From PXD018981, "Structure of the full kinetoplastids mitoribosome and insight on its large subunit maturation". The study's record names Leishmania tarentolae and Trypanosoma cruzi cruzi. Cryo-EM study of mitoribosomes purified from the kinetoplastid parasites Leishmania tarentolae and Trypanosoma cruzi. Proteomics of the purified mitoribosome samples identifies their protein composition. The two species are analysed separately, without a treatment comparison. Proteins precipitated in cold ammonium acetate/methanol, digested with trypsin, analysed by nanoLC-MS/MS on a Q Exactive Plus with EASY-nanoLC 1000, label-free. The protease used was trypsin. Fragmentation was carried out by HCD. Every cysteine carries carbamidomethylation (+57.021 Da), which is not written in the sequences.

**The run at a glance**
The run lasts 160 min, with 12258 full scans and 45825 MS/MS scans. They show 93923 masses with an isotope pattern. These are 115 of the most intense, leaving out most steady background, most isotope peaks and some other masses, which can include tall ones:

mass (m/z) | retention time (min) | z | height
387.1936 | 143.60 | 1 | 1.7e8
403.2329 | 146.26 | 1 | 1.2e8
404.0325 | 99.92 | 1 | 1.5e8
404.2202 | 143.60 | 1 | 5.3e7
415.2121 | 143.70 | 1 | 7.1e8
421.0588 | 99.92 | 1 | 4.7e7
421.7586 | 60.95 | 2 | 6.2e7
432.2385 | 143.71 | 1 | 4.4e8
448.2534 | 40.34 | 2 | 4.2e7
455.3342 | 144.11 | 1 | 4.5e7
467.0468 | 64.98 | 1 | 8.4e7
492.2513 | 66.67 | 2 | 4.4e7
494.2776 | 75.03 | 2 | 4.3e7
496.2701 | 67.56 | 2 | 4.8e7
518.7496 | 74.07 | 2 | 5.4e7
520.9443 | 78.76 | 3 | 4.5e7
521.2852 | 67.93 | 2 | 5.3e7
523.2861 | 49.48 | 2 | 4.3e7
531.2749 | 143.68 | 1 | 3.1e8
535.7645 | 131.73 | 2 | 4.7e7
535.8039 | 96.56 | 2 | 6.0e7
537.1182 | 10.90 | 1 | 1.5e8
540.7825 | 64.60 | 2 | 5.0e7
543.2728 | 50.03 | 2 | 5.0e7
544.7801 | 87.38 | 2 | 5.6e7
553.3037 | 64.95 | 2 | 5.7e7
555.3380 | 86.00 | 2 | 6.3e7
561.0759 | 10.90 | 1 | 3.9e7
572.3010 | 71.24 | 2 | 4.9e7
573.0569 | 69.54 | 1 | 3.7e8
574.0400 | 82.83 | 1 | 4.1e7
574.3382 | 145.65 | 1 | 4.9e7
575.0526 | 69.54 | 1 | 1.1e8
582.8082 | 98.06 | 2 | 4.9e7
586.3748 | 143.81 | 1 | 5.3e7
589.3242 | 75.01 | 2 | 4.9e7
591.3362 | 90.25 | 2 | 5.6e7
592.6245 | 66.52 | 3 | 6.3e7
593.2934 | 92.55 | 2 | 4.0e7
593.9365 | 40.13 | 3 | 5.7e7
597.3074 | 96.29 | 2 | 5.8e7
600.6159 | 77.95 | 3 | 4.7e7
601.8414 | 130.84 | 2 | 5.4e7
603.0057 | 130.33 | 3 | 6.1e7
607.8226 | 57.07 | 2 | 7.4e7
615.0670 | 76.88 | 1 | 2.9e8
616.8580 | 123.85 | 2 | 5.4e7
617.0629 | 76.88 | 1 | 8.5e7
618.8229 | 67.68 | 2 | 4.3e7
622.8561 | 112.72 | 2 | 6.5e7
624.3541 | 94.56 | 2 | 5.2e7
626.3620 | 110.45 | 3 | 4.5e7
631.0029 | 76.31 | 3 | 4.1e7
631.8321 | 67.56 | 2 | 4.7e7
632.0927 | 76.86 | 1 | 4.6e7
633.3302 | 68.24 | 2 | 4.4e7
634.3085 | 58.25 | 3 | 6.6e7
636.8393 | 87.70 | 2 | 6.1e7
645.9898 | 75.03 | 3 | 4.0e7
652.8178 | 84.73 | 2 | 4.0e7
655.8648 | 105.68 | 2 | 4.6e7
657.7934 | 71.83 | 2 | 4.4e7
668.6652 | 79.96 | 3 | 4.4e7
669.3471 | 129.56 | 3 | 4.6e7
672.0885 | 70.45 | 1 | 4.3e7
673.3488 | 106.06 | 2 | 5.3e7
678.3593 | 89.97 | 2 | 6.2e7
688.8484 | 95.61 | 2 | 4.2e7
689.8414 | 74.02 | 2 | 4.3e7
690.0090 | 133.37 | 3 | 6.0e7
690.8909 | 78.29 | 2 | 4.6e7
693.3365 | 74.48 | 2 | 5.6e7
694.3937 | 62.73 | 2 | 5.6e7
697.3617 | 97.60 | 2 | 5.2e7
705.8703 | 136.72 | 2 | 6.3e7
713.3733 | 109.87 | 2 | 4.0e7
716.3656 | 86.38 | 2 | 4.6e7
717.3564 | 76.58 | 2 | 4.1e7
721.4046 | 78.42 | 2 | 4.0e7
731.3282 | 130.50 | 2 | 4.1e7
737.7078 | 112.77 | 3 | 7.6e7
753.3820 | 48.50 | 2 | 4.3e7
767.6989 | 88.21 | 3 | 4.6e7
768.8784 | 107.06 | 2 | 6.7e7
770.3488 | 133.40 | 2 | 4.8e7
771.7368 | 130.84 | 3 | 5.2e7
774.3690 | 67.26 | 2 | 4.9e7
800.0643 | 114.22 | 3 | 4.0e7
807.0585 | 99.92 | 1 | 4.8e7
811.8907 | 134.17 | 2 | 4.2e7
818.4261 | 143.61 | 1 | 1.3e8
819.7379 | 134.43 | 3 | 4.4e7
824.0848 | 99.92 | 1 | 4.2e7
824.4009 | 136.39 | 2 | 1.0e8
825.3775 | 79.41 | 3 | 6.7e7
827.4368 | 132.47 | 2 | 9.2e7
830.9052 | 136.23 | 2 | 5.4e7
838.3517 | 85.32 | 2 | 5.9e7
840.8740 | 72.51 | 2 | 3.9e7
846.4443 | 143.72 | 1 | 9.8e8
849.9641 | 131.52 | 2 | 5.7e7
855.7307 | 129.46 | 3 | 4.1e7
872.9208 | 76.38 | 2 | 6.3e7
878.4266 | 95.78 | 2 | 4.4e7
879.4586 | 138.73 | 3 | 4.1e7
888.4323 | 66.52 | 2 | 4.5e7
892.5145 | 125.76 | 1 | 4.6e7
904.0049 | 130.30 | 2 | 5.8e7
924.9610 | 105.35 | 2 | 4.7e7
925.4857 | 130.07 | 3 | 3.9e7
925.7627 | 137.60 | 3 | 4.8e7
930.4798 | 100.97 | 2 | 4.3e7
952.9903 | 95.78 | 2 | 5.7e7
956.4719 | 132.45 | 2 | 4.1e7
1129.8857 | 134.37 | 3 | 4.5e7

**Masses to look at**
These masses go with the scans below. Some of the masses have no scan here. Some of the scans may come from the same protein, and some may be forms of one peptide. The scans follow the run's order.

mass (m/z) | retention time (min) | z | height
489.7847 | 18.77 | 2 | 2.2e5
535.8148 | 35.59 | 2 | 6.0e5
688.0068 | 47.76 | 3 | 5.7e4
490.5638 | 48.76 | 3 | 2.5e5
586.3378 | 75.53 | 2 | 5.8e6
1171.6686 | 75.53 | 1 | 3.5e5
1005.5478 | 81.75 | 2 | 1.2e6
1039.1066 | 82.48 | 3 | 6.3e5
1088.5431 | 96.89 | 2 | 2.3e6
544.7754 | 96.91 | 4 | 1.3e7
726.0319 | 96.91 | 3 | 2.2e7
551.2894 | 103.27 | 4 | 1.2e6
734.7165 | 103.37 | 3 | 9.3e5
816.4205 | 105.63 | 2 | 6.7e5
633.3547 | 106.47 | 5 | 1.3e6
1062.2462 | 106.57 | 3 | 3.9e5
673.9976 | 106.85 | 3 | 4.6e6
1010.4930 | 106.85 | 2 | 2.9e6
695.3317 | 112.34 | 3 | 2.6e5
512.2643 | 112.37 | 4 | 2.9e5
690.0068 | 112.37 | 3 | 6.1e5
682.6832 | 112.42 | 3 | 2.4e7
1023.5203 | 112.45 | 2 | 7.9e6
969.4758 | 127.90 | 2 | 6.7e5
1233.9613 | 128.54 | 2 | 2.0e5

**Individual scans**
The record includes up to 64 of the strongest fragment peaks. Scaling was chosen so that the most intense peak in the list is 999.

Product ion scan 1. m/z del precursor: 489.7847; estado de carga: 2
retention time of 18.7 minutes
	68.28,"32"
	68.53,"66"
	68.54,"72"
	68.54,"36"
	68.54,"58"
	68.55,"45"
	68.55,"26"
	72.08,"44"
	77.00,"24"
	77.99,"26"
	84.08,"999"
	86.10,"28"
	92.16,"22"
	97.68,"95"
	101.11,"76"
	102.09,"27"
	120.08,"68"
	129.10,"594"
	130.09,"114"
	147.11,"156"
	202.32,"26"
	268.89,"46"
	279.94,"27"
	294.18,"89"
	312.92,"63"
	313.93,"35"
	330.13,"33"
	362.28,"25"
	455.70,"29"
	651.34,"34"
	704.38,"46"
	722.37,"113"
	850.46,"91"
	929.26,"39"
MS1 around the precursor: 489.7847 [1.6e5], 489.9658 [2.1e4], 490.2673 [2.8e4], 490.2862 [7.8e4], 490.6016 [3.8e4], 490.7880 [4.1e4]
Call: KKAEEVFK (near certain)
Protein: Mitochondrial RNA binding complex 1 subunit (LtaPh_3327400, A0A640KWS6)
Identified fragments:
72.08  imm(V)
84.08  imm(K-17)
101.11  a_1
120.08  imm(F)
129.10  y_1-18
130.09  y_1-17
147.11  y_1
294.18  y_2
330.13  int(AEE)
651.34  y_5
722.37  y_6
850.46  y_7

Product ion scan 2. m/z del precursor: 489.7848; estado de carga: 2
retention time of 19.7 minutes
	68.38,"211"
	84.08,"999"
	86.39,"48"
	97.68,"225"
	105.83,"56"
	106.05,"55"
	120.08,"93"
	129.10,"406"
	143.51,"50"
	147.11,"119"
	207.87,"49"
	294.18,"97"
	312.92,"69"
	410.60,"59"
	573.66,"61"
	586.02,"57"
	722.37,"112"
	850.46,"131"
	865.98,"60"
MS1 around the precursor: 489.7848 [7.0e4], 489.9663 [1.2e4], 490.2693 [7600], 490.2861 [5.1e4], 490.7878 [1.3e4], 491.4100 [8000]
The same precursor as scan 1. Recurring here: scan 1's y_1, y_2, y_6 and y_7.
Call: KKAEEVFK (near certain)
Protein: Mitochondrial RNA binding complex 1 subunit (LtaPh_3327400, A0A640KWS6)
Identified fragments:
84.08  imm(K-17)
120.08  imm(F)
129.10  y_1-18
147.11  y_1
294.18  y_2
722.37  y_6
850.46  y_7

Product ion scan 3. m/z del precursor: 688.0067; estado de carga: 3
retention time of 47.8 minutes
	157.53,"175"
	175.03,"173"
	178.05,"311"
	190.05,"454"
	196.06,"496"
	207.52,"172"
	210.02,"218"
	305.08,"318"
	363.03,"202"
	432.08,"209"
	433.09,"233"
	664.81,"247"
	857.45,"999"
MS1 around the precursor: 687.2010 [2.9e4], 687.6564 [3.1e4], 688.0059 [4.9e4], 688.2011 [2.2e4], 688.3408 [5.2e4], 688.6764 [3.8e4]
Call: [Acetyl]-M[Oxidation]DYPKKNQAAPAEGQTVR (toss-up)
Protein: Small ribosomal subunit protein uS10 (LtaPh_2810900, A0A640KKL0), if the peptide is right
Identified fragments:
190.05  b_1
305.08  b_2
857.45  y_8

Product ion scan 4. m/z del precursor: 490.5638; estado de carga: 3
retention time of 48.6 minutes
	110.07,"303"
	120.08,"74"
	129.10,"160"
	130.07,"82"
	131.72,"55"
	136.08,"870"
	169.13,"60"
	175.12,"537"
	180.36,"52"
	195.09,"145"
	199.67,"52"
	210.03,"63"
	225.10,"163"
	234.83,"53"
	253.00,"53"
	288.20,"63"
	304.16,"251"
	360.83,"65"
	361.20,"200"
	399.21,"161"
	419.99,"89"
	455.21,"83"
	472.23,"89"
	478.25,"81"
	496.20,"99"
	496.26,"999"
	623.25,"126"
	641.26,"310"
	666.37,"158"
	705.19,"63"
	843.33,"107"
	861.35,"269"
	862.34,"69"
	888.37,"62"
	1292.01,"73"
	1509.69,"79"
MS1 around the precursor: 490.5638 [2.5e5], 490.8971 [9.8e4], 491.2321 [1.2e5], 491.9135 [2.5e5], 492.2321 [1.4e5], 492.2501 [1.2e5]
Call: HSVDSDYGLPSHR (near certain)
Protein: Antigen LACK (LtaPh_2827981, A0A640KKF5)
Identified fragments:
110.07  imm(H)
136.08  imm(Y)
175.12  y_1
225.10  b_2
399.21  y_3
478.25  y_4-18
496.26  y_4
623.25  b_6-18
641.26  b_6
666.37  y_6
843.33  b_8-18
861.35  b_8

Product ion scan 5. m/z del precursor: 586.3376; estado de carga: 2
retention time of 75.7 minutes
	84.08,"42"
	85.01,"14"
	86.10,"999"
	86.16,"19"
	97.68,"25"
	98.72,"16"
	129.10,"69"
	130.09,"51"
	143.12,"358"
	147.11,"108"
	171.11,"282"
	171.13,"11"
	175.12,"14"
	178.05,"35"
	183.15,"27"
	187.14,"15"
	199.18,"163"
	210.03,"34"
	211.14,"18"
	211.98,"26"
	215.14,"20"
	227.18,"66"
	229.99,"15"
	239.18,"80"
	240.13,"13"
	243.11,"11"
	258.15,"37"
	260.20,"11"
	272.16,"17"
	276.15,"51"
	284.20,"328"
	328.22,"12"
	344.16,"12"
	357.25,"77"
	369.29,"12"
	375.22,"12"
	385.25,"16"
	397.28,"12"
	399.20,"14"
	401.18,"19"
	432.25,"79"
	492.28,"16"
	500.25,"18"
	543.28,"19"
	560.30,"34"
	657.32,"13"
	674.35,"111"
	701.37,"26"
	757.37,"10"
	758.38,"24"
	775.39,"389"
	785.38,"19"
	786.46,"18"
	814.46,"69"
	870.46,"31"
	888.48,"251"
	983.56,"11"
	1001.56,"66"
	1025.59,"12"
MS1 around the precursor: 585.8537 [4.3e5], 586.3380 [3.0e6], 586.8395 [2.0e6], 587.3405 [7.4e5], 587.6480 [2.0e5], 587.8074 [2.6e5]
Call: GLLLTNQGVEK (near certain)
Protein: Mitochondrial RNA binding complex 1 subunit (LtaPh_3327400, A0A640KWS6)
Identified fragments:
84.08  imm(K-17)
86.10  imm(L/I)
129.10  y_1-18
130.09  y_1-17
143.12  a_2
147.11  y_1
171.11  b_2
187.14  int(LT-28)
199.18  int(LL-28)
215.14  int(LT)
227.18  int(LL)
243.11  int(NQ)
258.15  y_2-18
276.15  y_2
284.20  b_3
328.22  int(LLT)
344.16  int(TNQ)
369.29  a_4
375.22  y_3
397.28  b_4
399.20  int(NQGV)
401.18  int(TNQG)
432.25  y_4
492.28  y_9-18^2+
543.28  y_5-17
560.30  y_5
657.32  y_6-17
674.35  y_6
775.39  y_7
870.46  y_8-18
888.48  y_8
1001.56  y_9

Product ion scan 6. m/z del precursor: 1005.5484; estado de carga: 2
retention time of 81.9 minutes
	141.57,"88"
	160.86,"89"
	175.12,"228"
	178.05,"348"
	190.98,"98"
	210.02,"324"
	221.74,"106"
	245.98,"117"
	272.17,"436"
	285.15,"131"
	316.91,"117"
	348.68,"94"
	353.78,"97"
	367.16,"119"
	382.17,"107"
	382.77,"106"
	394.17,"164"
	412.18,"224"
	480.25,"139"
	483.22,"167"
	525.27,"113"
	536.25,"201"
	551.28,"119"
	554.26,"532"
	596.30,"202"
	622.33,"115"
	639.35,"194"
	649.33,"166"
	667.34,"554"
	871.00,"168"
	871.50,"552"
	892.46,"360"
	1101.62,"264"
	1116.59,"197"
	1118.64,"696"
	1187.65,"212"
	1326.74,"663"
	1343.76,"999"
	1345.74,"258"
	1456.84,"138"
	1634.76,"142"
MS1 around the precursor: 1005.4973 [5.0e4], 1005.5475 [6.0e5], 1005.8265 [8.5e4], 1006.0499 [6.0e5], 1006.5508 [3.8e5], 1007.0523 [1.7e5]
Call: GPDAAAALPGAPPPGQTLRPR (very likely)
Protein: Mitochondrial RNA binding complex 1 subunit (LtaPh_3327400, A0A640KWS6)
Identified fragments:
175.12  y_1
272.17  y_2
285.15  int(AAAA)
394.17  b_5-18
412.18  b_5
483.22  b_6
536.25  b_7-18
554.26  b_7
639.35  a_8
649.33  b_8-18
667.34  b_8
871.00  y_18^2+
892.46  b_11
1101.62  y_10-17
1118.64  y_10
1326.74  y_13-17
1343.76  y_13
1456.84  y_14

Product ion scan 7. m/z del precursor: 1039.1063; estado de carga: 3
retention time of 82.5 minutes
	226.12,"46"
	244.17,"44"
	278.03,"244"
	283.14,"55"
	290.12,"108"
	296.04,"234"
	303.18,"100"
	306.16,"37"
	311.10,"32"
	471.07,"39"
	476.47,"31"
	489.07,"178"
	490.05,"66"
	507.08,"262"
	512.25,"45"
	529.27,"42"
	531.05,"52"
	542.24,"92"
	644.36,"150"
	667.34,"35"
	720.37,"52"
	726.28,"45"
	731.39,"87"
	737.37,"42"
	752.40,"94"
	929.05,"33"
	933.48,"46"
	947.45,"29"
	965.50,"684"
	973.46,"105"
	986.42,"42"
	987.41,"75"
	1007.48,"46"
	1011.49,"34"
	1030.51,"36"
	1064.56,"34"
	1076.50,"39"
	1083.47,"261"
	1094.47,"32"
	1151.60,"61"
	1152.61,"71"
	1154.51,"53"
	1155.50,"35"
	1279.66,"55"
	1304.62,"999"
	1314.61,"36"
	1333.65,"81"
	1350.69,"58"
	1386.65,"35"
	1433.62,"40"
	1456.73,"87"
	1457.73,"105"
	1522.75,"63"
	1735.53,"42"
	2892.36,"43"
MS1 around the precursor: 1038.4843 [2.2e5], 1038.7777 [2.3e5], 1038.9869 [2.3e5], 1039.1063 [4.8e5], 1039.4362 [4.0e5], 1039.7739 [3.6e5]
Call: unidentified

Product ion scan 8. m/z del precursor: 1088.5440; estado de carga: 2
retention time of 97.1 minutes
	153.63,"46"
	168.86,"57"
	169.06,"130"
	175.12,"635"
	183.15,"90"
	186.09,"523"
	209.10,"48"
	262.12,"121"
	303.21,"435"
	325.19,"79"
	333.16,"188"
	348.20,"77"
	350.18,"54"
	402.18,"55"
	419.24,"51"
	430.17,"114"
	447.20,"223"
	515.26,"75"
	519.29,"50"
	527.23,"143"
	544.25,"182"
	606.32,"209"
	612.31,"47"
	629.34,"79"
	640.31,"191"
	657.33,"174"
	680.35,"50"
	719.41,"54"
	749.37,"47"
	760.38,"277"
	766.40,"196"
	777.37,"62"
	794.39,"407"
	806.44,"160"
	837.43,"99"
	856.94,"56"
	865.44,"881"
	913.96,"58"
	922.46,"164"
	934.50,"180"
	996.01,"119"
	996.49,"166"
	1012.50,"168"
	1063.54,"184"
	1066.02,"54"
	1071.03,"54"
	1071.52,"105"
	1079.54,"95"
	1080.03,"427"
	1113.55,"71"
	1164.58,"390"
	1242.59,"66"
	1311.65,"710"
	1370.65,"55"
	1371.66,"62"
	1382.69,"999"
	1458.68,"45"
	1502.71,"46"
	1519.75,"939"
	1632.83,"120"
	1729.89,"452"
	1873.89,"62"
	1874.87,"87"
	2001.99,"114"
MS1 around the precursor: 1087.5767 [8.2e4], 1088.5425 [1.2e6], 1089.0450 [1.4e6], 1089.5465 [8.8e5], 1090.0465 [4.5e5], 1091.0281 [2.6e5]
Call: GQFNPIHAFTEQSISSEKR (near certain)
Protein: Mitochondrial RNA binding complex 1 subunit (LtaPh_3327400, A0A640KWS6)
Identified fragments:
169.06  b_2-17
175.12  y_1
186.09  b_2
209.10  int(HA)
262.12  int(FN)
303.21  y_2
325.19  int(NPI)
333.16  b_3
348.20  int(PIH)
419.24  int(PIHA)
430.17  b_4-17
447.20  b_4
519.29  y_4
527.23  b_5-17
544.25  b_5
606.32  y_5
629.34  a_6
640.31  b_6-17
657.33  b_6
719.41  y_6
760.38  y_13^2+
766.40  a_7
777.37  b_7-17
794.39  b_7
806.44  y_7
837.43  a_8
856.94  y_15-17^2+
865.44  b_8
913.96  y_16-17^2+
922.46  y_16^2+
934.50  y_8
996.01  y_17^2+
1012.50  b_9
1063.54  y_9
1079.54  p-18^2+
1080.03  p-17^2+
1113.55  b_10
1164.58  y_10
1242.59  b_11
1311.65  y_11
1370.65  b_12
1371.66  b_12 isotope
1382.69  y_12
1502.71  y_13-17
1519.75  y_13
1632.83  y_14
1729.89  y_15
1873.89  b_17
1874.87  b_17 isotope
2001.99  b_18

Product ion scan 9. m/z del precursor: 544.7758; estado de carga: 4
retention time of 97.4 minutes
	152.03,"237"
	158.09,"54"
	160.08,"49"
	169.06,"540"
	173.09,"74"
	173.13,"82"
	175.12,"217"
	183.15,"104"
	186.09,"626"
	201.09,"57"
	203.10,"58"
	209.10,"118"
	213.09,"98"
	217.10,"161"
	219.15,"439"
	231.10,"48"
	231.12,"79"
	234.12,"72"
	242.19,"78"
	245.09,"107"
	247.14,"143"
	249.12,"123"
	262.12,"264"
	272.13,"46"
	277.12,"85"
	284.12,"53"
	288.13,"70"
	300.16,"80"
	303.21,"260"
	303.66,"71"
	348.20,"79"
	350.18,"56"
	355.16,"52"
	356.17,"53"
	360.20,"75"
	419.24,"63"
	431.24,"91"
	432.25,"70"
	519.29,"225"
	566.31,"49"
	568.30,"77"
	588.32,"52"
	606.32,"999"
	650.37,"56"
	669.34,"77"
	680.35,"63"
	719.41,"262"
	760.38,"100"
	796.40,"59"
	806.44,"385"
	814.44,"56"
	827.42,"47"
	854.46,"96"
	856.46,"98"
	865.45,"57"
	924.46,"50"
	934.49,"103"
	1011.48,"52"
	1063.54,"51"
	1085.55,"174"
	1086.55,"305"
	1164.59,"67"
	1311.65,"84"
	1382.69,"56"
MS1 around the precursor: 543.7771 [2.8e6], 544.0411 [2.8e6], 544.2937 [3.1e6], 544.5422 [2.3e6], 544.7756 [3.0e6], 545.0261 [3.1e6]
Same neutral mass as scan 8, in a different charge state and at about the same time. Shared peaks include scan 8's y_6, y_7, y_8, y_9, y_10, y_11, y_12 and y_13^2+.
Call: GQFNPIHAFTEQSISSEKR (near certain)
Protein: Mitochondrial RNA binding complex 1 subunit (LtaPh_3327400, A0A640KWS6)
Identified fragments:
158.09  a_2
169.06  b_2-17
175.12  y_1
186.09  b_2
203.10  int(TE-28)
209.10  int(HA)
213.09  int(TE-18)
231.10  int(TE)
234.12  int(FN-28)
249.12  int(FT)
262.12  int(FN)
303.21  y_2
303.66  y_5^2+
348.20  int(PIH)
419.24  int(PIHA)
432.25  y_3
519.29  y_4
606.32  y_5
719.41  y_6
760.38  y_13^2+
806.44  y_7
934.49  y_8
1063.54  y_9
1164.59  y_10
1311.65  y_11
1382.69  y_12
Likely also present: VFETAAEVLKPYGVTHAGQR [z=4] - b_2 247.14, y_3 360.20, y_4 431.24, y_6 669.34, y_10 1085.55

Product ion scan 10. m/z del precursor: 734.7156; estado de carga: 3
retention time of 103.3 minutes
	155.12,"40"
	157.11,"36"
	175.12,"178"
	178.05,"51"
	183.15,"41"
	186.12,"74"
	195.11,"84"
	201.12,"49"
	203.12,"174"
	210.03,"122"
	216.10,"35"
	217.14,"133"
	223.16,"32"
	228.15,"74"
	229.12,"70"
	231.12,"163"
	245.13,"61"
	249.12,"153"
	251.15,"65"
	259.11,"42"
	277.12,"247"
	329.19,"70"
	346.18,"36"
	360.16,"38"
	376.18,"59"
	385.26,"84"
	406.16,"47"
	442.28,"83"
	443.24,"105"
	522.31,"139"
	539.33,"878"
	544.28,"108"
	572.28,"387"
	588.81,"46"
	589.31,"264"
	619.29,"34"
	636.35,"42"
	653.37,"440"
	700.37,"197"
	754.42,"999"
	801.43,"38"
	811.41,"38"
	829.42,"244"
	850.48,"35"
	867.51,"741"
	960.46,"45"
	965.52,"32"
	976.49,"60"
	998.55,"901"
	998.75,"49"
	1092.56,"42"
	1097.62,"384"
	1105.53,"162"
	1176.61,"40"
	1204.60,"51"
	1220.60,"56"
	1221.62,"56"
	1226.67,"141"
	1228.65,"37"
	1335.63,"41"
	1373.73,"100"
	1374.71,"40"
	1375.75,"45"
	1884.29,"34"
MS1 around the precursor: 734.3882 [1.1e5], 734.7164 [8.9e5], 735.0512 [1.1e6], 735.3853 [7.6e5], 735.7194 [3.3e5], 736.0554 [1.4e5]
Call: RATNEKEFEVMITNPGPLR (near certain)
Protein: Mitochondrial RNA binding complex 1 subunit (LtaPh_3327400, A0A640KWS6)
Identified fragments:
157.11  y_1-18
175.12  y_1
201.12  int(EV-28)
203.12  int(VM-28)
216.10  int(TN)
217.14  int(MI-28)
228.15  b_2
229.12  int(EV)
231.12  int(VM)
245.13  int(MI)
249.12  int(EF-28)
259.11  int(EF-18)
277.12  int(EF)
329.19  b_3
346.18  int(MIT)
360.16  int(EVM)
376.18  int(FEV)
385.26  y_3
406.16  int(EFE)
442.28  y_4
443.24  b_4
522.31  y_5-17
539.33  y_5
544.28  a_5
572.28  b_5
636.35  y_6-17
653.37  y_6
700.37  b_6
754.42  y_7
801.43  a_7
811.41  b_7-18
829.42  b_7
850.48  y_8-17
867.51  y_8
976.49  b_8
998.55  y_9
1097.62  y_10
1105.53  b_9
1204.60  b_10
1226.67  y_11
1335.63  b_11
1373.73  y_12

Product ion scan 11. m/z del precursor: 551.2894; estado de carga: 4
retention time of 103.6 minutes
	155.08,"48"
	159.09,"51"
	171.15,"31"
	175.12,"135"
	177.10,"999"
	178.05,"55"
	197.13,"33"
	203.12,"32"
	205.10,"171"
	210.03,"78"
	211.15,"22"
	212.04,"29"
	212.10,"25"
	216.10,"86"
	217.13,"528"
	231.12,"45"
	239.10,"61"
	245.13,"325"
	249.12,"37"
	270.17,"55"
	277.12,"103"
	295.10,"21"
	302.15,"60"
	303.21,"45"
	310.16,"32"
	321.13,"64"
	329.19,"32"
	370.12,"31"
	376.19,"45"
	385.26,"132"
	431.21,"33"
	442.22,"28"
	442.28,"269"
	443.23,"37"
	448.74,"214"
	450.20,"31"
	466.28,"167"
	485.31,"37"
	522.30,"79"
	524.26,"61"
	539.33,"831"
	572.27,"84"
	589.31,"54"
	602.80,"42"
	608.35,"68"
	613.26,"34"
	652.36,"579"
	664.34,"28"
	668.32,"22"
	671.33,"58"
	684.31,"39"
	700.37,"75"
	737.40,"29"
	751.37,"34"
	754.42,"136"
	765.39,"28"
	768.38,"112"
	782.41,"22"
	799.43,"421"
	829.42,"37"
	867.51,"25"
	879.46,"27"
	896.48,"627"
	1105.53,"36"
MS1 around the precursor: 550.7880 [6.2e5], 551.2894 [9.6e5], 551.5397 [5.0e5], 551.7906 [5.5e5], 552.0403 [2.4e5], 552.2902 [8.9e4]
The same neutral mass as scan 10, in a different charge state and at about the same time. The peaks in common include that scan's b_7, b_9, y_1, y_3, y_4, y_5, y_7 and y_8.
Call: RATNEKEFEVMITNPGPLR (near certain)
Protein: Mitochondrial RNA binding complex 1 subunit (LtaPh_3327400, A0A640KWS6)
Identified fragments:
175.12  y_1
270.17  y_5^2+
329.19  b_3
376.19  int(FEV)
385.26  y_3
442.28  y_4
443.23  b_4
522.30  y_5-17
539.33  y_5
572.27  b_5
602.80  b_10^2+
668.32  b_11^2+
700.37  b_6
737.40  y_7-17
754.42  y_7
829.42  b_7
867.51  y_8
1105.53  b_9

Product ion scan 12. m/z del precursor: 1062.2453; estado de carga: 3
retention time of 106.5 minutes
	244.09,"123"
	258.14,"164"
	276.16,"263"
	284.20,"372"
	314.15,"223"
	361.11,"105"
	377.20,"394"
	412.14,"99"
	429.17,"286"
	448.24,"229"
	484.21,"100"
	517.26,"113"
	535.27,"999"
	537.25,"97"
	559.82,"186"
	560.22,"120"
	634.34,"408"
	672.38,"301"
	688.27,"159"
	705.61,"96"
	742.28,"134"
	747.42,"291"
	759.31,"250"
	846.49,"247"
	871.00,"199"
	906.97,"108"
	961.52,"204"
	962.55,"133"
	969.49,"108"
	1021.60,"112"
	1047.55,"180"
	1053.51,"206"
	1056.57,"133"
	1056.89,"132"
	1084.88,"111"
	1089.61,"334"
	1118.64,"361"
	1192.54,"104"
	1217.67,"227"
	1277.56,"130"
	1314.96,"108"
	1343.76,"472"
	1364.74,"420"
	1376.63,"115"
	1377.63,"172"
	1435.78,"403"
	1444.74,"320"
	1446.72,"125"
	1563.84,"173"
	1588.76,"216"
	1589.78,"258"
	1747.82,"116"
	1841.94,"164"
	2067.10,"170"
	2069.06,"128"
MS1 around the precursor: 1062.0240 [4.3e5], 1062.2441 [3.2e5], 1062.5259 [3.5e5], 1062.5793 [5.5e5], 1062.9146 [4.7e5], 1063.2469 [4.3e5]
Call: GLLLTNQGVEKGPDAAAALPGAPPPGQTLRPR, carrying a sodium ion in place of a proton (+21.982 Da) at an undetermined site (toss-up)
Protein: Mitochondrial RNA binding complex 1 subunit (LtaPh_3327400, A0A640KWS6), if the peptide is right
Identified fragments:
284.20  b_3
559.82  y_10^2+
672.38  y_13^2+
871.00  y_18^2+
961.52  b_20-17^2+
1021.60  y_9
1047.55  b_10
1056.57  p-17^3+
1118.64  y_10
1343.76  y_13
1444.74  b_14
1841.94  b_19
2067.10  b_22

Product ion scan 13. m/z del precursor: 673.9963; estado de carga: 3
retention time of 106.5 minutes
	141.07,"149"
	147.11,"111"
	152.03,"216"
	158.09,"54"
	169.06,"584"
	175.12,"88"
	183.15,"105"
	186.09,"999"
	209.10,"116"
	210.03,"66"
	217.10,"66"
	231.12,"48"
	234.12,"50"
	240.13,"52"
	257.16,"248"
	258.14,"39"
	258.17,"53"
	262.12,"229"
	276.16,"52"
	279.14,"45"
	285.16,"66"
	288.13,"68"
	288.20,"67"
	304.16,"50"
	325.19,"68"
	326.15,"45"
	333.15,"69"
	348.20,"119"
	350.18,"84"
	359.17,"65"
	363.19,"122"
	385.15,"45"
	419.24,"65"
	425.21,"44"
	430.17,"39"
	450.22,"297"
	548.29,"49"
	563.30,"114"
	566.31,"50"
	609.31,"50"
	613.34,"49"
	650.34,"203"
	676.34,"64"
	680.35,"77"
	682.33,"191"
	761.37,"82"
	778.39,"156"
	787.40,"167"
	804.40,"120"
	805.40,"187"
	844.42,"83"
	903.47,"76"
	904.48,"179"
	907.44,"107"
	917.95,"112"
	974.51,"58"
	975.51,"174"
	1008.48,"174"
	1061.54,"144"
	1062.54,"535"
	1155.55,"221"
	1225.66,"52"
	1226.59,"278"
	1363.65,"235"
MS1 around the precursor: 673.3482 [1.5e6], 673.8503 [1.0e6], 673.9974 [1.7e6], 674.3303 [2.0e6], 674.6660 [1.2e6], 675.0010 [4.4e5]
Against scan 8, this peptide measures about 156.11 Da lighter. Shared peaks include scan 8's b_2 and b_3. Shifted by that mass: that scan's y_2 to 147.11 (y_1 here), y_4 to 363.19 (y_3 here), y_5 to 450.22 (y_4 here), y_6 to 563.30 (y_5 here), y_7 to 650.34 (y_6 here).
Call: GQFNPIHAFTEQSISSEK (near certain)
Protein: Mitochondrial RNA binding complex 1 subunit (LtaPh_3327400, A0A640KWS6)
Identified fragments:
147.11  y_1
158.09  a_2
169.06  b_2-17
186.09  b_2
209.10  int(HA)
217.10  y_4-17^2+
234.12  int(FN-28)
258.14  y_2-18
262.12  int(FN)
276.16  y_2
325.19  int(NPI)
333.15  b_3
348.20  int(PIH)
359.17  int(FNP)
363.19  y_3
419.24  int(PIHA)
430.17  b_4-17
450.22  y_4
563.30  y_5
566.31  int(PIHAF)
650.34  y_6
682.33  y_12^2+
761.37  y_7-17
778.39  y_7
787.40  y_14^2+
844.42  y_15^2+
907.44  y_8
917.95  y_16^2+
1008.48  y_9
1155.55  y_10
1226.59  y_11
1363.65  y_12
Likely also present: GAGVSAVQQMLER [z=2] - y_1 175.12, b_4 285.16, y_2 304.16, y_4 548.29, y_5 676.34, y_6 804.40, y_7 903.47, y_8 974.51, y_9 1061.54

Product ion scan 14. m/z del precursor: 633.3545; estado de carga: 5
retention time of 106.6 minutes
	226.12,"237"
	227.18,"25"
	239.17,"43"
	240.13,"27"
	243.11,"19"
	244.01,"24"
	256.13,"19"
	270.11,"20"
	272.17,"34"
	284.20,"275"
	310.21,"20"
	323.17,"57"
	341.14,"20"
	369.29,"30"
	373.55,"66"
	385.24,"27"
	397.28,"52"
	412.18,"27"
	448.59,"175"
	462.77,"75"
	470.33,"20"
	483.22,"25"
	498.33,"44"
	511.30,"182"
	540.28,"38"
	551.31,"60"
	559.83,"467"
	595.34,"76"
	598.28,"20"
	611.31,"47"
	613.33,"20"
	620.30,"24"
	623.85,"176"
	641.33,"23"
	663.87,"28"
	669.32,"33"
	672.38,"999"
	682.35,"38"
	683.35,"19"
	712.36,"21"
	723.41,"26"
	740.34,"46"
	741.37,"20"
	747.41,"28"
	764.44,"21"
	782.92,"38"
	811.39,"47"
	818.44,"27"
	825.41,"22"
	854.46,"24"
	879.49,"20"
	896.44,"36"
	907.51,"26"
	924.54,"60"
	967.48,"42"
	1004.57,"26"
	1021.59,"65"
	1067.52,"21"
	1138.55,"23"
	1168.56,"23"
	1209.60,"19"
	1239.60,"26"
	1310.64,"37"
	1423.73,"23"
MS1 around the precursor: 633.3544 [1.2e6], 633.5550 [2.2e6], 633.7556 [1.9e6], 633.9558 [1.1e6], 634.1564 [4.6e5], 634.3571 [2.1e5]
Call: GLLLTNQGVEKGPDAAAALPGAPPPGQTLRPR (very likely)
Protein: Mitochondrial RNA binding complex 1 subunit (LtaPh_3327400, A0A640KWS6)
Identified fragments:
226.12  int(PGA)
227.18  int(LL)
243.11  int(NQ)
270.11  int(GPD)
272.17  y_2
284.20  b_3
323.17  int(PGAP)
341.14  int(GPDA)
369.29  a_4
373.55  y_10^3+
397.28  b_4
448.59  y_13^3+
462.77  y_8^2+
470.33  a_5
498.33  b_5
511.30  y_9^2+
551.31  y_10-17^2+
559.83  y_10^2+
595.34  y_11^2+
623.85  y_12^2+
663.87  y_13-17^2+
672.38  y_13^2+
747.41  b_15^2+
764.44  y_15^2+
782.92  b_16^2+
818.44  b_17^2+
879.49  b_9-17
907.51  y_8-17
924.54  y_8
1004.57  y_9-17
1021.59  y_9

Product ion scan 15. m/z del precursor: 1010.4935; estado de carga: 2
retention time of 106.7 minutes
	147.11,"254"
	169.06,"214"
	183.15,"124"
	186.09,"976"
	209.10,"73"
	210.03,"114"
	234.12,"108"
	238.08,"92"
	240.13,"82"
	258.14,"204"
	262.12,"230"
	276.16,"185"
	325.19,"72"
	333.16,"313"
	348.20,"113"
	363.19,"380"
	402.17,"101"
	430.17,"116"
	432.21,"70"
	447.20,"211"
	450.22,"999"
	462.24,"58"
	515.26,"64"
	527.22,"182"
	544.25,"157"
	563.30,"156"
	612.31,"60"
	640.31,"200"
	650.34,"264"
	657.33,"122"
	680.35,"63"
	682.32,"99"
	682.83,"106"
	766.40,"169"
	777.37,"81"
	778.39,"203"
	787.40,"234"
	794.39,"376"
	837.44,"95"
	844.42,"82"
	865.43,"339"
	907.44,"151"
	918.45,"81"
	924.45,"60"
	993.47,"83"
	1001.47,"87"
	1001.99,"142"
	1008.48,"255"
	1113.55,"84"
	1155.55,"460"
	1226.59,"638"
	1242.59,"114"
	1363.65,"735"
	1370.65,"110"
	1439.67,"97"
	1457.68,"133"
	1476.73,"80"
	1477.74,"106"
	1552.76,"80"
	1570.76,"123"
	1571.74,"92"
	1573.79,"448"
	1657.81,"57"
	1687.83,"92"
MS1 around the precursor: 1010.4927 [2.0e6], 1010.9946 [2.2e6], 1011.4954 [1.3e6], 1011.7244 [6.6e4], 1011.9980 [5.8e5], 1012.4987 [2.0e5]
The same neutral mass as scan 13, at another charge and at about the same time. Recurring here: scan 13's y_8, y_9, y_10, y_11, y_12, y_12^2+, y_14^2+ and y_15^2+.
Call: GQFNPIHAFTEQSISSEK (near certain)
Protein: Mitochondrial RNA binding complex 1 subunit (LtaPh_3327400, A0A640KWS6)
Identified fragments:
147.11  y_1
169.06  b_2-17
186.09  b_2
209.10  int(HA)
234.12  int(FN-28)
258.14  y_2-18
262.12  int(FN)
276.16  y_2
325.19  int(NPI)
333.16  b_3
348.20  int(PIH)
363.19  y_3
430.17  b_4-17
432.21  y_4-18
447.20  b_4
450.22  y_4
462.24  int(NPIH)
527.22  b_5-17
544.25  b_5
563.30  y_5
640.31  b_6-17
650.34  y_6
657.33  b_6
682.32  y_12^2+
682.83  y_12^2+ isotope
766.40  a_7
777.37  b_7-17
778.39  y_7
787.40  y_14^2+
794.39  b_7
837.44  a_8
844.42  y_15^2+
865.43  b_8
907.44  y_8
1001.99  p-17^2+
1008.48  y_9
1113.55  b_10
1155.55  y_10
1226.59  y_11
1242.59  b_11
1363.65  y_12
1370.65  b_12
1439.67  b_13-18
1457.68  b_13
1476.73  y_13
1477.74  y_13 isotope
1552.76  b_14-18
1570.76  b_14
1573.79  y_14
1657.81  b_15
1687.83  y_15

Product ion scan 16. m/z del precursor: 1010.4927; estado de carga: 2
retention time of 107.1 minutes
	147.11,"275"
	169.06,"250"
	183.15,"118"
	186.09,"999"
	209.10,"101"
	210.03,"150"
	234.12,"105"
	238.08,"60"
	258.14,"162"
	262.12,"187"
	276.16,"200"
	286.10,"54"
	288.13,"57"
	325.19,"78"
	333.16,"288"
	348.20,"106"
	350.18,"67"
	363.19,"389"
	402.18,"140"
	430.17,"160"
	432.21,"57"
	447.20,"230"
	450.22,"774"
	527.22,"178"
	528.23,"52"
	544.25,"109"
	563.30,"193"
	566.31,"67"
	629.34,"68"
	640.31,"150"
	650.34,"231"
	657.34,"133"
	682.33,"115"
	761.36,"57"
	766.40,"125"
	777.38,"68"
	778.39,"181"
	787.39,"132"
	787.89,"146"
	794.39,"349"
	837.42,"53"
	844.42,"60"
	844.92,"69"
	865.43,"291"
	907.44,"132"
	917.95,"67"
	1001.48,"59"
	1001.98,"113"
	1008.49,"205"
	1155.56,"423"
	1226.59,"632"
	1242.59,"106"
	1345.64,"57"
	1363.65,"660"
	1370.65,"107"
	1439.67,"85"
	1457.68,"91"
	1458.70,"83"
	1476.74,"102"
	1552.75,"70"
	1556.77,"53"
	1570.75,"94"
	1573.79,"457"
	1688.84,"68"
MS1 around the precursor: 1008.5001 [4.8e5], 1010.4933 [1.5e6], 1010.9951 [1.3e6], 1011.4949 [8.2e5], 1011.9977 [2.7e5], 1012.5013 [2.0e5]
Same precursor as scan 15 and at about the same time. Recurring here: scan 15's y_10, y_11, y_12, y_12^2+, y_13, y_14, y_14^2+ and y_15^2+.
Call: GQFNPIHAFTEQSISSEK (near certain)
Protein: Mitochondrial RNA binding complex 1 subunit (LtaPh_3327400, A0A640KWS6)
Identified fragments:
147.11  y_1
169.06  b_2-17
186.09  b_2
209.10  int(HA)
234.12  int(FN-28)
258.14  y_2-18
262.12  int(FN)
276.16  y_2
325.19  int(NPI)
333.16  b_3
348.20  int(PIH)
363.19  y_3
430.17  b_4-17
432.21  y_4-18
447.20  b_4
450.22  y_4
527.22  b_5-17
544.25  b_5
563.30  y_5
566.31  int(PIHAF)
629.34  a_6
640.31  b_6-17
650.34  y_6
657.34  b_6
682.33  y_12^2+
761.36  y_7-17
766.40  a_7
778.39  y_7
787.39  y_14^2+
787.89  y_14^2+ isotope
794.39  b_7
844.42  y_15^2+
844.92  y_15^2+ isotope
865.43  b_8
907.44  y_8
917.95  y_16^2+
1001.48  p-18^2+
1001.98  p-17^2+
1008.49  y_9
1155.56  y_10
1226.59  y_11
1242.59  b_11
1345.64  y_12-18
1363.65  y_12
1370.65  b_12
1439.67  b_13-18
1457.68  b_13
1476.74  y_13
1552.75  b_14-18
1556.77  y_14-17
1570.75  b_14
1573.79  y_14

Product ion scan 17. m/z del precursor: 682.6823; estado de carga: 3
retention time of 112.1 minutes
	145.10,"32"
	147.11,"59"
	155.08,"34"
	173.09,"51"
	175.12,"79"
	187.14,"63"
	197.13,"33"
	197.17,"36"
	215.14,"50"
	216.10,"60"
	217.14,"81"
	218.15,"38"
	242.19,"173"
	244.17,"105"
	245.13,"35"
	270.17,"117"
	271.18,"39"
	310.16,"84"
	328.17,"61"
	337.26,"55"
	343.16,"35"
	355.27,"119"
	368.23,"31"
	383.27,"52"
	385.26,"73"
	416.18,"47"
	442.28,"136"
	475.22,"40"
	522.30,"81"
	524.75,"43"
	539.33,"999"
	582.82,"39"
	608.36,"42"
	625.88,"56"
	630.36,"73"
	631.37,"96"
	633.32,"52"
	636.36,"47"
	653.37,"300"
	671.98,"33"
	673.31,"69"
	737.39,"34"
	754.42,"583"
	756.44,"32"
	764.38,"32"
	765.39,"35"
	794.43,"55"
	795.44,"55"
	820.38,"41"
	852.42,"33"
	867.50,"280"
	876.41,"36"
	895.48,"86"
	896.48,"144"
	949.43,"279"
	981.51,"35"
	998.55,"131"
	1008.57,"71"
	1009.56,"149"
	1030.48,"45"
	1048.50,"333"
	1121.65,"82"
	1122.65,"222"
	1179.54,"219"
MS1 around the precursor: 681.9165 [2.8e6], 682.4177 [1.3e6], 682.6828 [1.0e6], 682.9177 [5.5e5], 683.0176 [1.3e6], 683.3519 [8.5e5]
Relative to scan 10, this peptide measures about 156.10 Da lighter. The peaks in common include that scan's y_1, y_3, y_4, y_5, y_6, y_7, y_8 and y_9. Shifted by that mass: scan 10's b_3 to 173.09 (b_2 here), b_5 to 416.18 (b_4 here), b_7 to 673.31 (b_6 here), b_8 to 820.38 (b_7 here), b_9 to 949.43 (b_8 here).
Call: ATNEKEFEVMITNPGPLR (near certain)
Protein: Mitochondrial RNA binding complex 1 subunit (LtaPh_3327400, A0A640KWS6)
Identified fragments:
145.10  a_2
155.08  b_2-18
173.09  b_2
175.12  y_1
187.14  int(IT-28)
197.13  int(IT-18)
215.14  int(IT)
216.10  int(TN)
217.14  int(MI-28)
245.13  int(MI)
270.17  y_5^2+
368.23  y_3-17
385.26  y_3
416.18  b_4
442.28  y_4
475.22  b_8^2+
522.30  y_5-17
524.75  b_9^2+
539.33  y_5
653.37  y_6
673.31  b_6
737.39  y_7-17
754.42  y_7
820.38  b_7
867.50  y_8
949.43  b_8
998.55  y_9
1030.48  b_9-18
1048.50  b_9
1179.54  b_10

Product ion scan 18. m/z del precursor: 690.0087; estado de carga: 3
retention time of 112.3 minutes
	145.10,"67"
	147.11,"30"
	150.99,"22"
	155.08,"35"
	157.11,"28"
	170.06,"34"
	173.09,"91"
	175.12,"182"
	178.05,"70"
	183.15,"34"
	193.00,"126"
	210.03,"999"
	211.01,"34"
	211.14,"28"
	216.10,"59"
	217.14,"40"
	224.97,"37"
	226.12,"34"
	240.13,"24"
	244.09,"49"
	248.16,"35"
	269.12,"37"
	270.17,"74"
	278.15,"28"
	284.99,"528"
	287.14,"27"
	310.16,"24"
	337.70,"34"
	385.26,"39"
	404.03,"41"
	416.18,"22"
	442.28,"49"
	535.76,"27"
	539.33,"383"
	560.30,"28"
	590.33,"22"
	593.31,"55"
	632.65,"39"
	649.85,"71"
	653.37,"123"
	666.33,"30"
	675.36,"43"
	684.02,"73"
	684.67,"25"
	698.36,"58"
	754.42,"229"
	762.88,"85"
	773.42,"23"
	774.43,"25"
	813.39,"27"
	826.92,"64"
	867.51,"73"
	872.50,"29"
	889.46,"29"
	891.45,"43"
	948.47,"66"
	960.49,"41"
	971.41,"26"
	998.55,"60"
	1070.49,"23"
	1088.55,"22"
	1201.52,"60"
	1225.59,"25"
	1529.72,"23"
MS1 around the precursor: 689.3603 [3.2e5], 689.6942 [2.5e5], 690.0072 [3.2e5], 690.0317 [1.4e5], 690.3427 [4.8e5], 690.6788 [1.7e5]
Against scan 17, this peptide measures about 21.98 Da heavier. Recurring here: that scan's y_3, y_4, y_5, y_5^2+, y_6, y_7, y_8 and y_9. Moved by the same mass: scan 17's b_8 to 971.41, b_9 to 1070.49, b_10 to 1201.52.
Call: ATNEKEFEVMITNPGPLR plus a sodium ion in place of a proton (+21.982 Da), site not determined (very likely)
Protein: Mitochondrial RNA binding complex 1 subunit (LtaPh_3327400, A0A640KWS6)
Identified fragments:
145.10  a_2
155.08  b_2-18
157.11  y_1-18
173.09  b_2
175.12  y_1
183.15  int(PL-28)
211.14  int(PL)
216.10  int(TN)
244.09  int(NE)
269.12  b_3-18
270.17  y_5^2+
287.14  b_3
385.26  y_3
416.18  b_4
442.28  y_4
539.33  y_5
632.65  y_16^3+
653.37  y_6
666.33  y_17^3+
698.36  y_12^2+
754.42  y_7
762.88  y_13^2+
826.92  y_14^2+
867.51  y_8
891.45  y_15^2+
948.47  y_16^2+
971.41  b_8
998.55  y_9
1070.49  b_9
1201.52  b_10

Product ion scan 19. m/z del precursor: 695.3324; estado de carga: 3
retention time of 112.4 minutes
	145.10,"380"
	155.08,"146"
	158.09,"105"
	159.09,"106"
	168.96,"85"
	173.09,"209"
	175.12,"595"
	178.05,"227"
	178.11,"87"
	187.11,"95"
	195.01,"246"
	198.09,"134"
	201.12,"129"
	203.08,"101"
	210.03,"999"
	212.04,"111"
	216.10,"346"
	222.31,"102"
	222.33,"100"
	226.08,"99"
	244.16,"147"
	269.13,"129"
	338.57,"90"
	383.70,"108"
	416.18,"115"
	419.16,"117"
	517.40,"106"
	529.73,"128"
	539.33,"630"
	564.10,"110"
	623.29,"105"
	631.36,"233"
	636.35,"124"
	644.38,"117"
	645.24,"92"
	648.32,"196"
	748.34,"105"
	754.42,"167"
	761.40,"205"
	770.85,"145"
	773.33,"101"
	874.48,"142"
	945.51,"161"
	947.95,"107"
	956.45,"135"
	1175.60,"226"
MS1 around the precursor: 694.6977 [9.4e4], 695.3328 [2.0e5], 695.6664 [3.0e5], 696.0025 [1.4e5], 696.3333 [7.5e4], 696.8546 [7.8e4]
Call: ATNEKEFEVMITNPGPLR plus a calcium ion in place of two protons (+37.947 Da), site not determined (toss-up)
Protein: Mitochondrial RNA binding complex 1 subunit (LtaPh_3327400, A0A640KWS6), if the peptide is right
Identified fragments:
145.10  a_2
155.08  b_2-18
158.09  y_1-17
173.09  b_2
175.12  y_1
269.13  b_3-18
416.18  b_4
539.33  y_5
636.35  y_6-17
754.42  y_7
770.85  y_13^2+
773.33  b_13^2+
947.95  y_16-17^2+
956.45  y_16^2+

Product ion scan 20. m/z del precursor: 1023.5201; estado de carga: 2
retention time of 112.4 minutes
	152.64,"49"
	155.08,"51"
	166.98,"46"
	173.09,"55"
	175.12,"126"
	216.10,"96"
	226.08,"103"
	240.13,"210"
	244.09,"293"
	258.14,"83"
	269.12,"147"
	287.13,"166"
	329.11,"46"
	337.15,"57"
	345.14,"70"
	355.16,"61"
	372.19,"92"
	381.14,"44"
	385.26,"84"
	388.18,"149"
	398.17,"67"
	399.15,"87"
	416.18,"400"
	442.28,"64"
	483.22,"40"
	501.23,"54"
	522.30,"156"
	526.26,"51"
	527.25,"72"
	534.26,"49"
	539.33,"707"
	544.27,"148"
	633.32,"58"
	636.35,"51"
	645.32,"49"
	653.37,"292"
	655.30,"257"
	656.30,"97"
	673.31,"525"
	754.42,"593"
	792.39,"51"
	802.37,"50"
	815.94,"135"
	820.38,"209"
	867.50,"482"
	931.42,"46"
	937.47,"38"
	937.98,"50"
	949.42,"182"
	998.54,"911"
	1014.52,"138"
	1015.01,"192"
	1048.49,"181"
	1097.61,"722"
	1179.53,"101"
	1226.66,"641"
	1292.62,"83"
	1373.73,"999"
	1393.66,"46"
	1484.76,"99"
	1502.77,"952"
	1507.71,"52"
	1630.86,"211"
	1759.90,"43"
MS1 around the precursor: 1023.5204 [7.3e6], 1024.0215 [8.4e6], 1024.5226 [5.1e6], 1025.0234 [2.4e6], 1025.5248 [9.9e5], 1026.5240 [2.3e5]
The same neutral mass as scan 17, in a different charge state and at about the same time. Shared peaks include scan 17's y_1, y_3, y_4, y_5, y_6, y_7, y_8 and y_9.
Call: ATNEKEFEVMITNPGPLR (near certain)
Protein: Mitochondrial RNA binding complex 1 subunit (LtaPh_3327400, A0A640KWS6)
Identified fragments:
155.08  b_2-18
173.09  b_2
175.12  y_1
216.10  int(TN)
226.08  int(NE-18)
240.13  int(EK-18)
244.09  int(NE)
258.14  int(EK)
269.12  b_3-18
287.13  b_3
345.14  int(TNE)
372.19  int(NEK)
385.26  y_3
388.18  a_4
398.17  b_4-18
399.15  b_4-17
416.18  b_4
442.28  y_4
501.23  int(NEKE)
522.30  y_5-17
526.26  b_5-18
527.25  b_5-17
534.26  int(EKEF)
539.33  y_5
544.27  b_5
636.35  y_6-17
645.32  a_6
653.37  y_6
655.30  b_6-18
673.31  b_6
754.42  y_7
792.39  a_7
802.37  b_7-18
815.94  y_14^2+
820.38  b_7
867.50  y_8
931.42  b_8-18
937.47  y_16^2+
937.98  y_16^2+ isotope
949.42  b_8
998.54  y_9
1014.52  p-18^2+
1015.01  p-17^2+
1048.49  b_9
1097.61  y_10
1179.53  b_10
1226.66  y_11
1292.62  b_11
1373.73  y_12
1393.66  b_12
1484.76  y_13-18
1502.77  y_13
1507.71  b_13
1630.86  y_14
1759.90  y_15

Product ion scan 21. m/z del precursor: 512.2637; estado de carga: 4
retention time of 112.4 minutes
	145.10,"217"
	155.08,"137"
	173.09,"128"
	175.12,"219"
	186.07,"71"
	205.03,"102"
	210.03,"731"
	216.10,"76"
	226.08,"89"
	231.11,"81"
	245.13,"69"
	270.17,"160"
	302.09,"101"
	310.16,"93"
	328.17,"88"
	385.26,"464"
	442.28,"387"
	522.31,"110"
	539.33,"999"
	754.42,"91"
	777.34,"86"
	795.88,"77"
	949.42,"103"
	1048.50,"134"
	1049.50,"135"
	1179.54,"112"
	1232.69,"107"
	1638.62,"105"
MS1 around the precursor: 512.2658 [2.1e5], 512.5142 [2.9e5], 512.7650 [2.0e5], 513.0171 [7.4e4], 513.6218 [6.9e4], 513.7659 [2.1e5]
The same neutral mass as scan 20, at another charge and at about the same time. Recurring here: that scan's b_8, b_9, b_10, y_1, y_3, y_4, y_5 and y_7.
Call: ATNEKEFEVMITNPGPLR (near certain)
Protein: Mitochondrial RNA binding complex 1 subunit (LtaPh_3327400, A0A640KWS6)
Identified fragments:
145.10  a_2
155.08  b_2-18
173.09  b_2
175.12  y_1
216.10  int(TN)
231.11  int(VM)
245.13  int(MI)
270.17  y_5^2+
385.26  y_3
442.28  y_4
522.31  y_5-17
539.33  y_5
754.42  y_7
949.42  b_8
1048.50  b_9
1049.50  b_9 isotope
1179.54  b_10

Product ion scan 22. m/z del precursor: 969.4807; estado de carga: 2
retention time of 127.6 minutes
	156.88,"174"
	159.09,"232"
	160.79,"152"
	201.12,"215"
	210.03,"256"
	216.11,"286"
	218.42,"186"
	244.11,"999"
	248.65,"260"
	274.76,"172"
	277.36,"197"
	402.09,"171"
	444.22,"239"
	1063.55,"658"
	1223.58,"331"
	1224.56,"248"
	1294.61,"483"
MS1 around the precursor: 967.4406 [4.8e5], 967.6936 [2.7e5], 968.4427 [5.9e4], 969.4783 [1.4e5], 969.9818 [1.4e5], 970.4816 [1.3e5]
Call: GWVTSLACPQQAESYIK (very likely)
Protein: Antigen LACK (LtaPh_2827981, A0A640KKF5)
Identified fragments:
159.09  imm(W)
201.12  int(VT)
216.11  a_2
244.11  b_2
444.22  b_4
1063.55  y_9
1223.58  y_10
1294.61  y_11

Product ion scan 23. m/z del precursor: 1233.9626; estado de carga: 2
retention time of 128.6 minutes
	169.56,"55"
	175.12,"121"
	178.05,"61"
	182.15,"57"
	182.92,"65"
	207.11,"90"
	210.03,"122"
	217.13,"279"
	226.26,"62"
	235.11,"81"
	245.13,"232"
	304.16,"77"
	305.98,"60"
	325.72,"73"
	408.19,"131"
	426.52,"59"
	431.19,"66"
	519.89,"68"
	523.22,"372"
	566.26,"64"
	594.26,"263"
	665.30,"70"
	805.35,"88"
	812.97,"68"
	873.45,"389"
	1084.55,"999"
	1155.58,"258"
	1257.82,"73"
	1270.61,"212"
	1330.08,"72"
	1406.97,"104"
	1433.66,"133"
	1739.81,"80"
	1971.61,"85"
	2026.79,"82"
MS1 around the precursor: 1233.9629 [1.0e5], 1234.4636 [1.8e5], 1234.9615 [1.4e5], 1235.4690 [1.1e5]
Call: unknown

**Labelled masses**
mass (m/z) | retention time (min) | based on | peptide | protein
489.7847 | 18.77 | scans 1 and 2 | KKAEEVFK | Mitochondrial RNA binding complex 1 subunit (A0A640KWS6)
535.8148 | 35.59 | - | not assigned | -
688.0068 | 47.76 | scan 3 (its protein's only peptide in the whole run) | [Acetyl]-M[Oxidation]DYPKKNQAAPAEGQTVR (uncertain) | Small ribosomal subunit protein uS10 (A0A640KKL0), if the peptide is right (rests on one peptide)
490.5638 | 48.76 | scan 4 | HSVDSDYGLPSHR | Antigen LACK (A0A640KKF5)
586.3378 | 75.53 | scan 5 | GLLLTNQGVEK | Mitochondrial RNA binding complex 1 subunit (A0A640KWS6)
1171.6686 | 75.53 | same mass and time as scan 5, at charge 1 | GLLLTNQGVEK | Mitochondrial RNA binding complex 1 subunit (A0A640KWS6)
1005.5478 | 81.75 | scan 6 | GPDAAAALPGAPPPGQTLRPR | Mitochondrial RNA binding complex 1 subunit (A0A640KWS6)
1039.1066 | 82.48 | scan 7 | not assigned | -
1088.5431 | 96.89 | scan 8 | GQFNPIHAFTEQSISSEKR | Mitochondrial RNA binding complex 1 subunit (A0A640KWS6)
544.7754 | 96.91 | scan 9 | GQFNPIHAFTEQSISSEKR | Mitochondrial RNA binding complex 1 subunit (A0A640KWS6)
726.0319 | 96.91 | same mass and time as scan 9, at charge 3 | GQFNPIHAFTEQSISSEKR | Mitochondrial RNA binding complex 1 subunit (A0A640KWS6)
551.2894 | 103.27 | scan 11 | RATNEKEFEVMITNPGPLR | Mitochondrial RNA binding complex 1 subunit (A0A640KWS6)
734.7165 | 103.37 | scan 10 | RATNEKEFEVMITNPGPLR | Mitochondrial RNA binding complex 1 subunit (A0A640KWS6)
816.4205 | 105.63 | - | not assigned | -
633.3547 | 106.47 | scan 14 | GLLLTNQGVEKGPDAAAALPGAPPPGQTLRPR | Mitochondrial RNA binding complex 1 subunit (A0A640KWS6)
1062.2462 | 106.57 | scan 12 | GLLLTNQGVEKGPDAAAALPGAPPPGQTLRPR with a sodium ion in place of a proton (+21.982 Da) (unlocalised) (only a guess) | Mitochondrial RNA binding complex 1 subunit (A0A640KWS6), if the peptide is right
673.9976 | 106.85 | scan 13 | GQFNPIHAFTEQSISSEK | Mitochondrial RNA binding complex 1 subunit (A0A640KWS6)
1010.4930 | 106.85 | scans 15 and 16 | GQFNPIHAFTEQSISSEK | Mitochondrial RNA binding complex 1 subunit (A0A640KWS6)
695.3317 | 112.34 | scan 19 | ATNEKEFEVMITNPGPLR, carrying a calcium ion in place of two protons (+37.947 Da) at an undetermined site (only a guess) | Mitochondrial RNA binding complex 1 subunit (A0A640KWS6), if the peptide is right
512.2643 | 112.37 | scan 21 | ATNEKEFEVMITNPGPLR | Mitochondrial RNA binding complex 1 subunit (A0A640KWS6)
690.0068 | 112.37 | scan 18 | ATNEKEFEVMITNPGPLR with a sodium ion in place of a proton (+21.982 Da); the site is not settled | Mitochondrial RNA binding complex 1 subunit (A0A640KWS6)
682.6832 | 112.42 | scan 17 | ATNEKEFEVMITNPGPLR | Mitochondrial RNA binding complex 1 subunit (A0A640KWS6)
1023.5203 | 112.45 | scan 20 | ATNEKEFEVMITNPGPLR | Mitochondrial RNA binding complex 1 subunit (A0A640KWS6)
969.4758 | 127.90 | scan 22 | GWVTSLACPQQAESYIK | Antigen LACK (A0A640KKF5)
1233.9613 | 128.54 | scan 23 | not assigned | -

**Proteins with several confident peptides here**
- Scans 1, 2, 5, 6, 8, 9, 10, 11, 13, 14, 15, 16, 17, 18, 20 and 21: 8 peptides of Mitochondrial RNA binding complex 1 subunit (LtaPh_3327400, A0A640KWS6). These scans cover residues 139-175 and 201-240 of its 845 residues. Scans 12 and 19 may belong here too.
- Scans 4 and 22: 2 peptides of Antigen LACK (LtaPh_2827981, A0A640KKF5). These scans cover residues 140-156 and 176-188 of its 440 residues.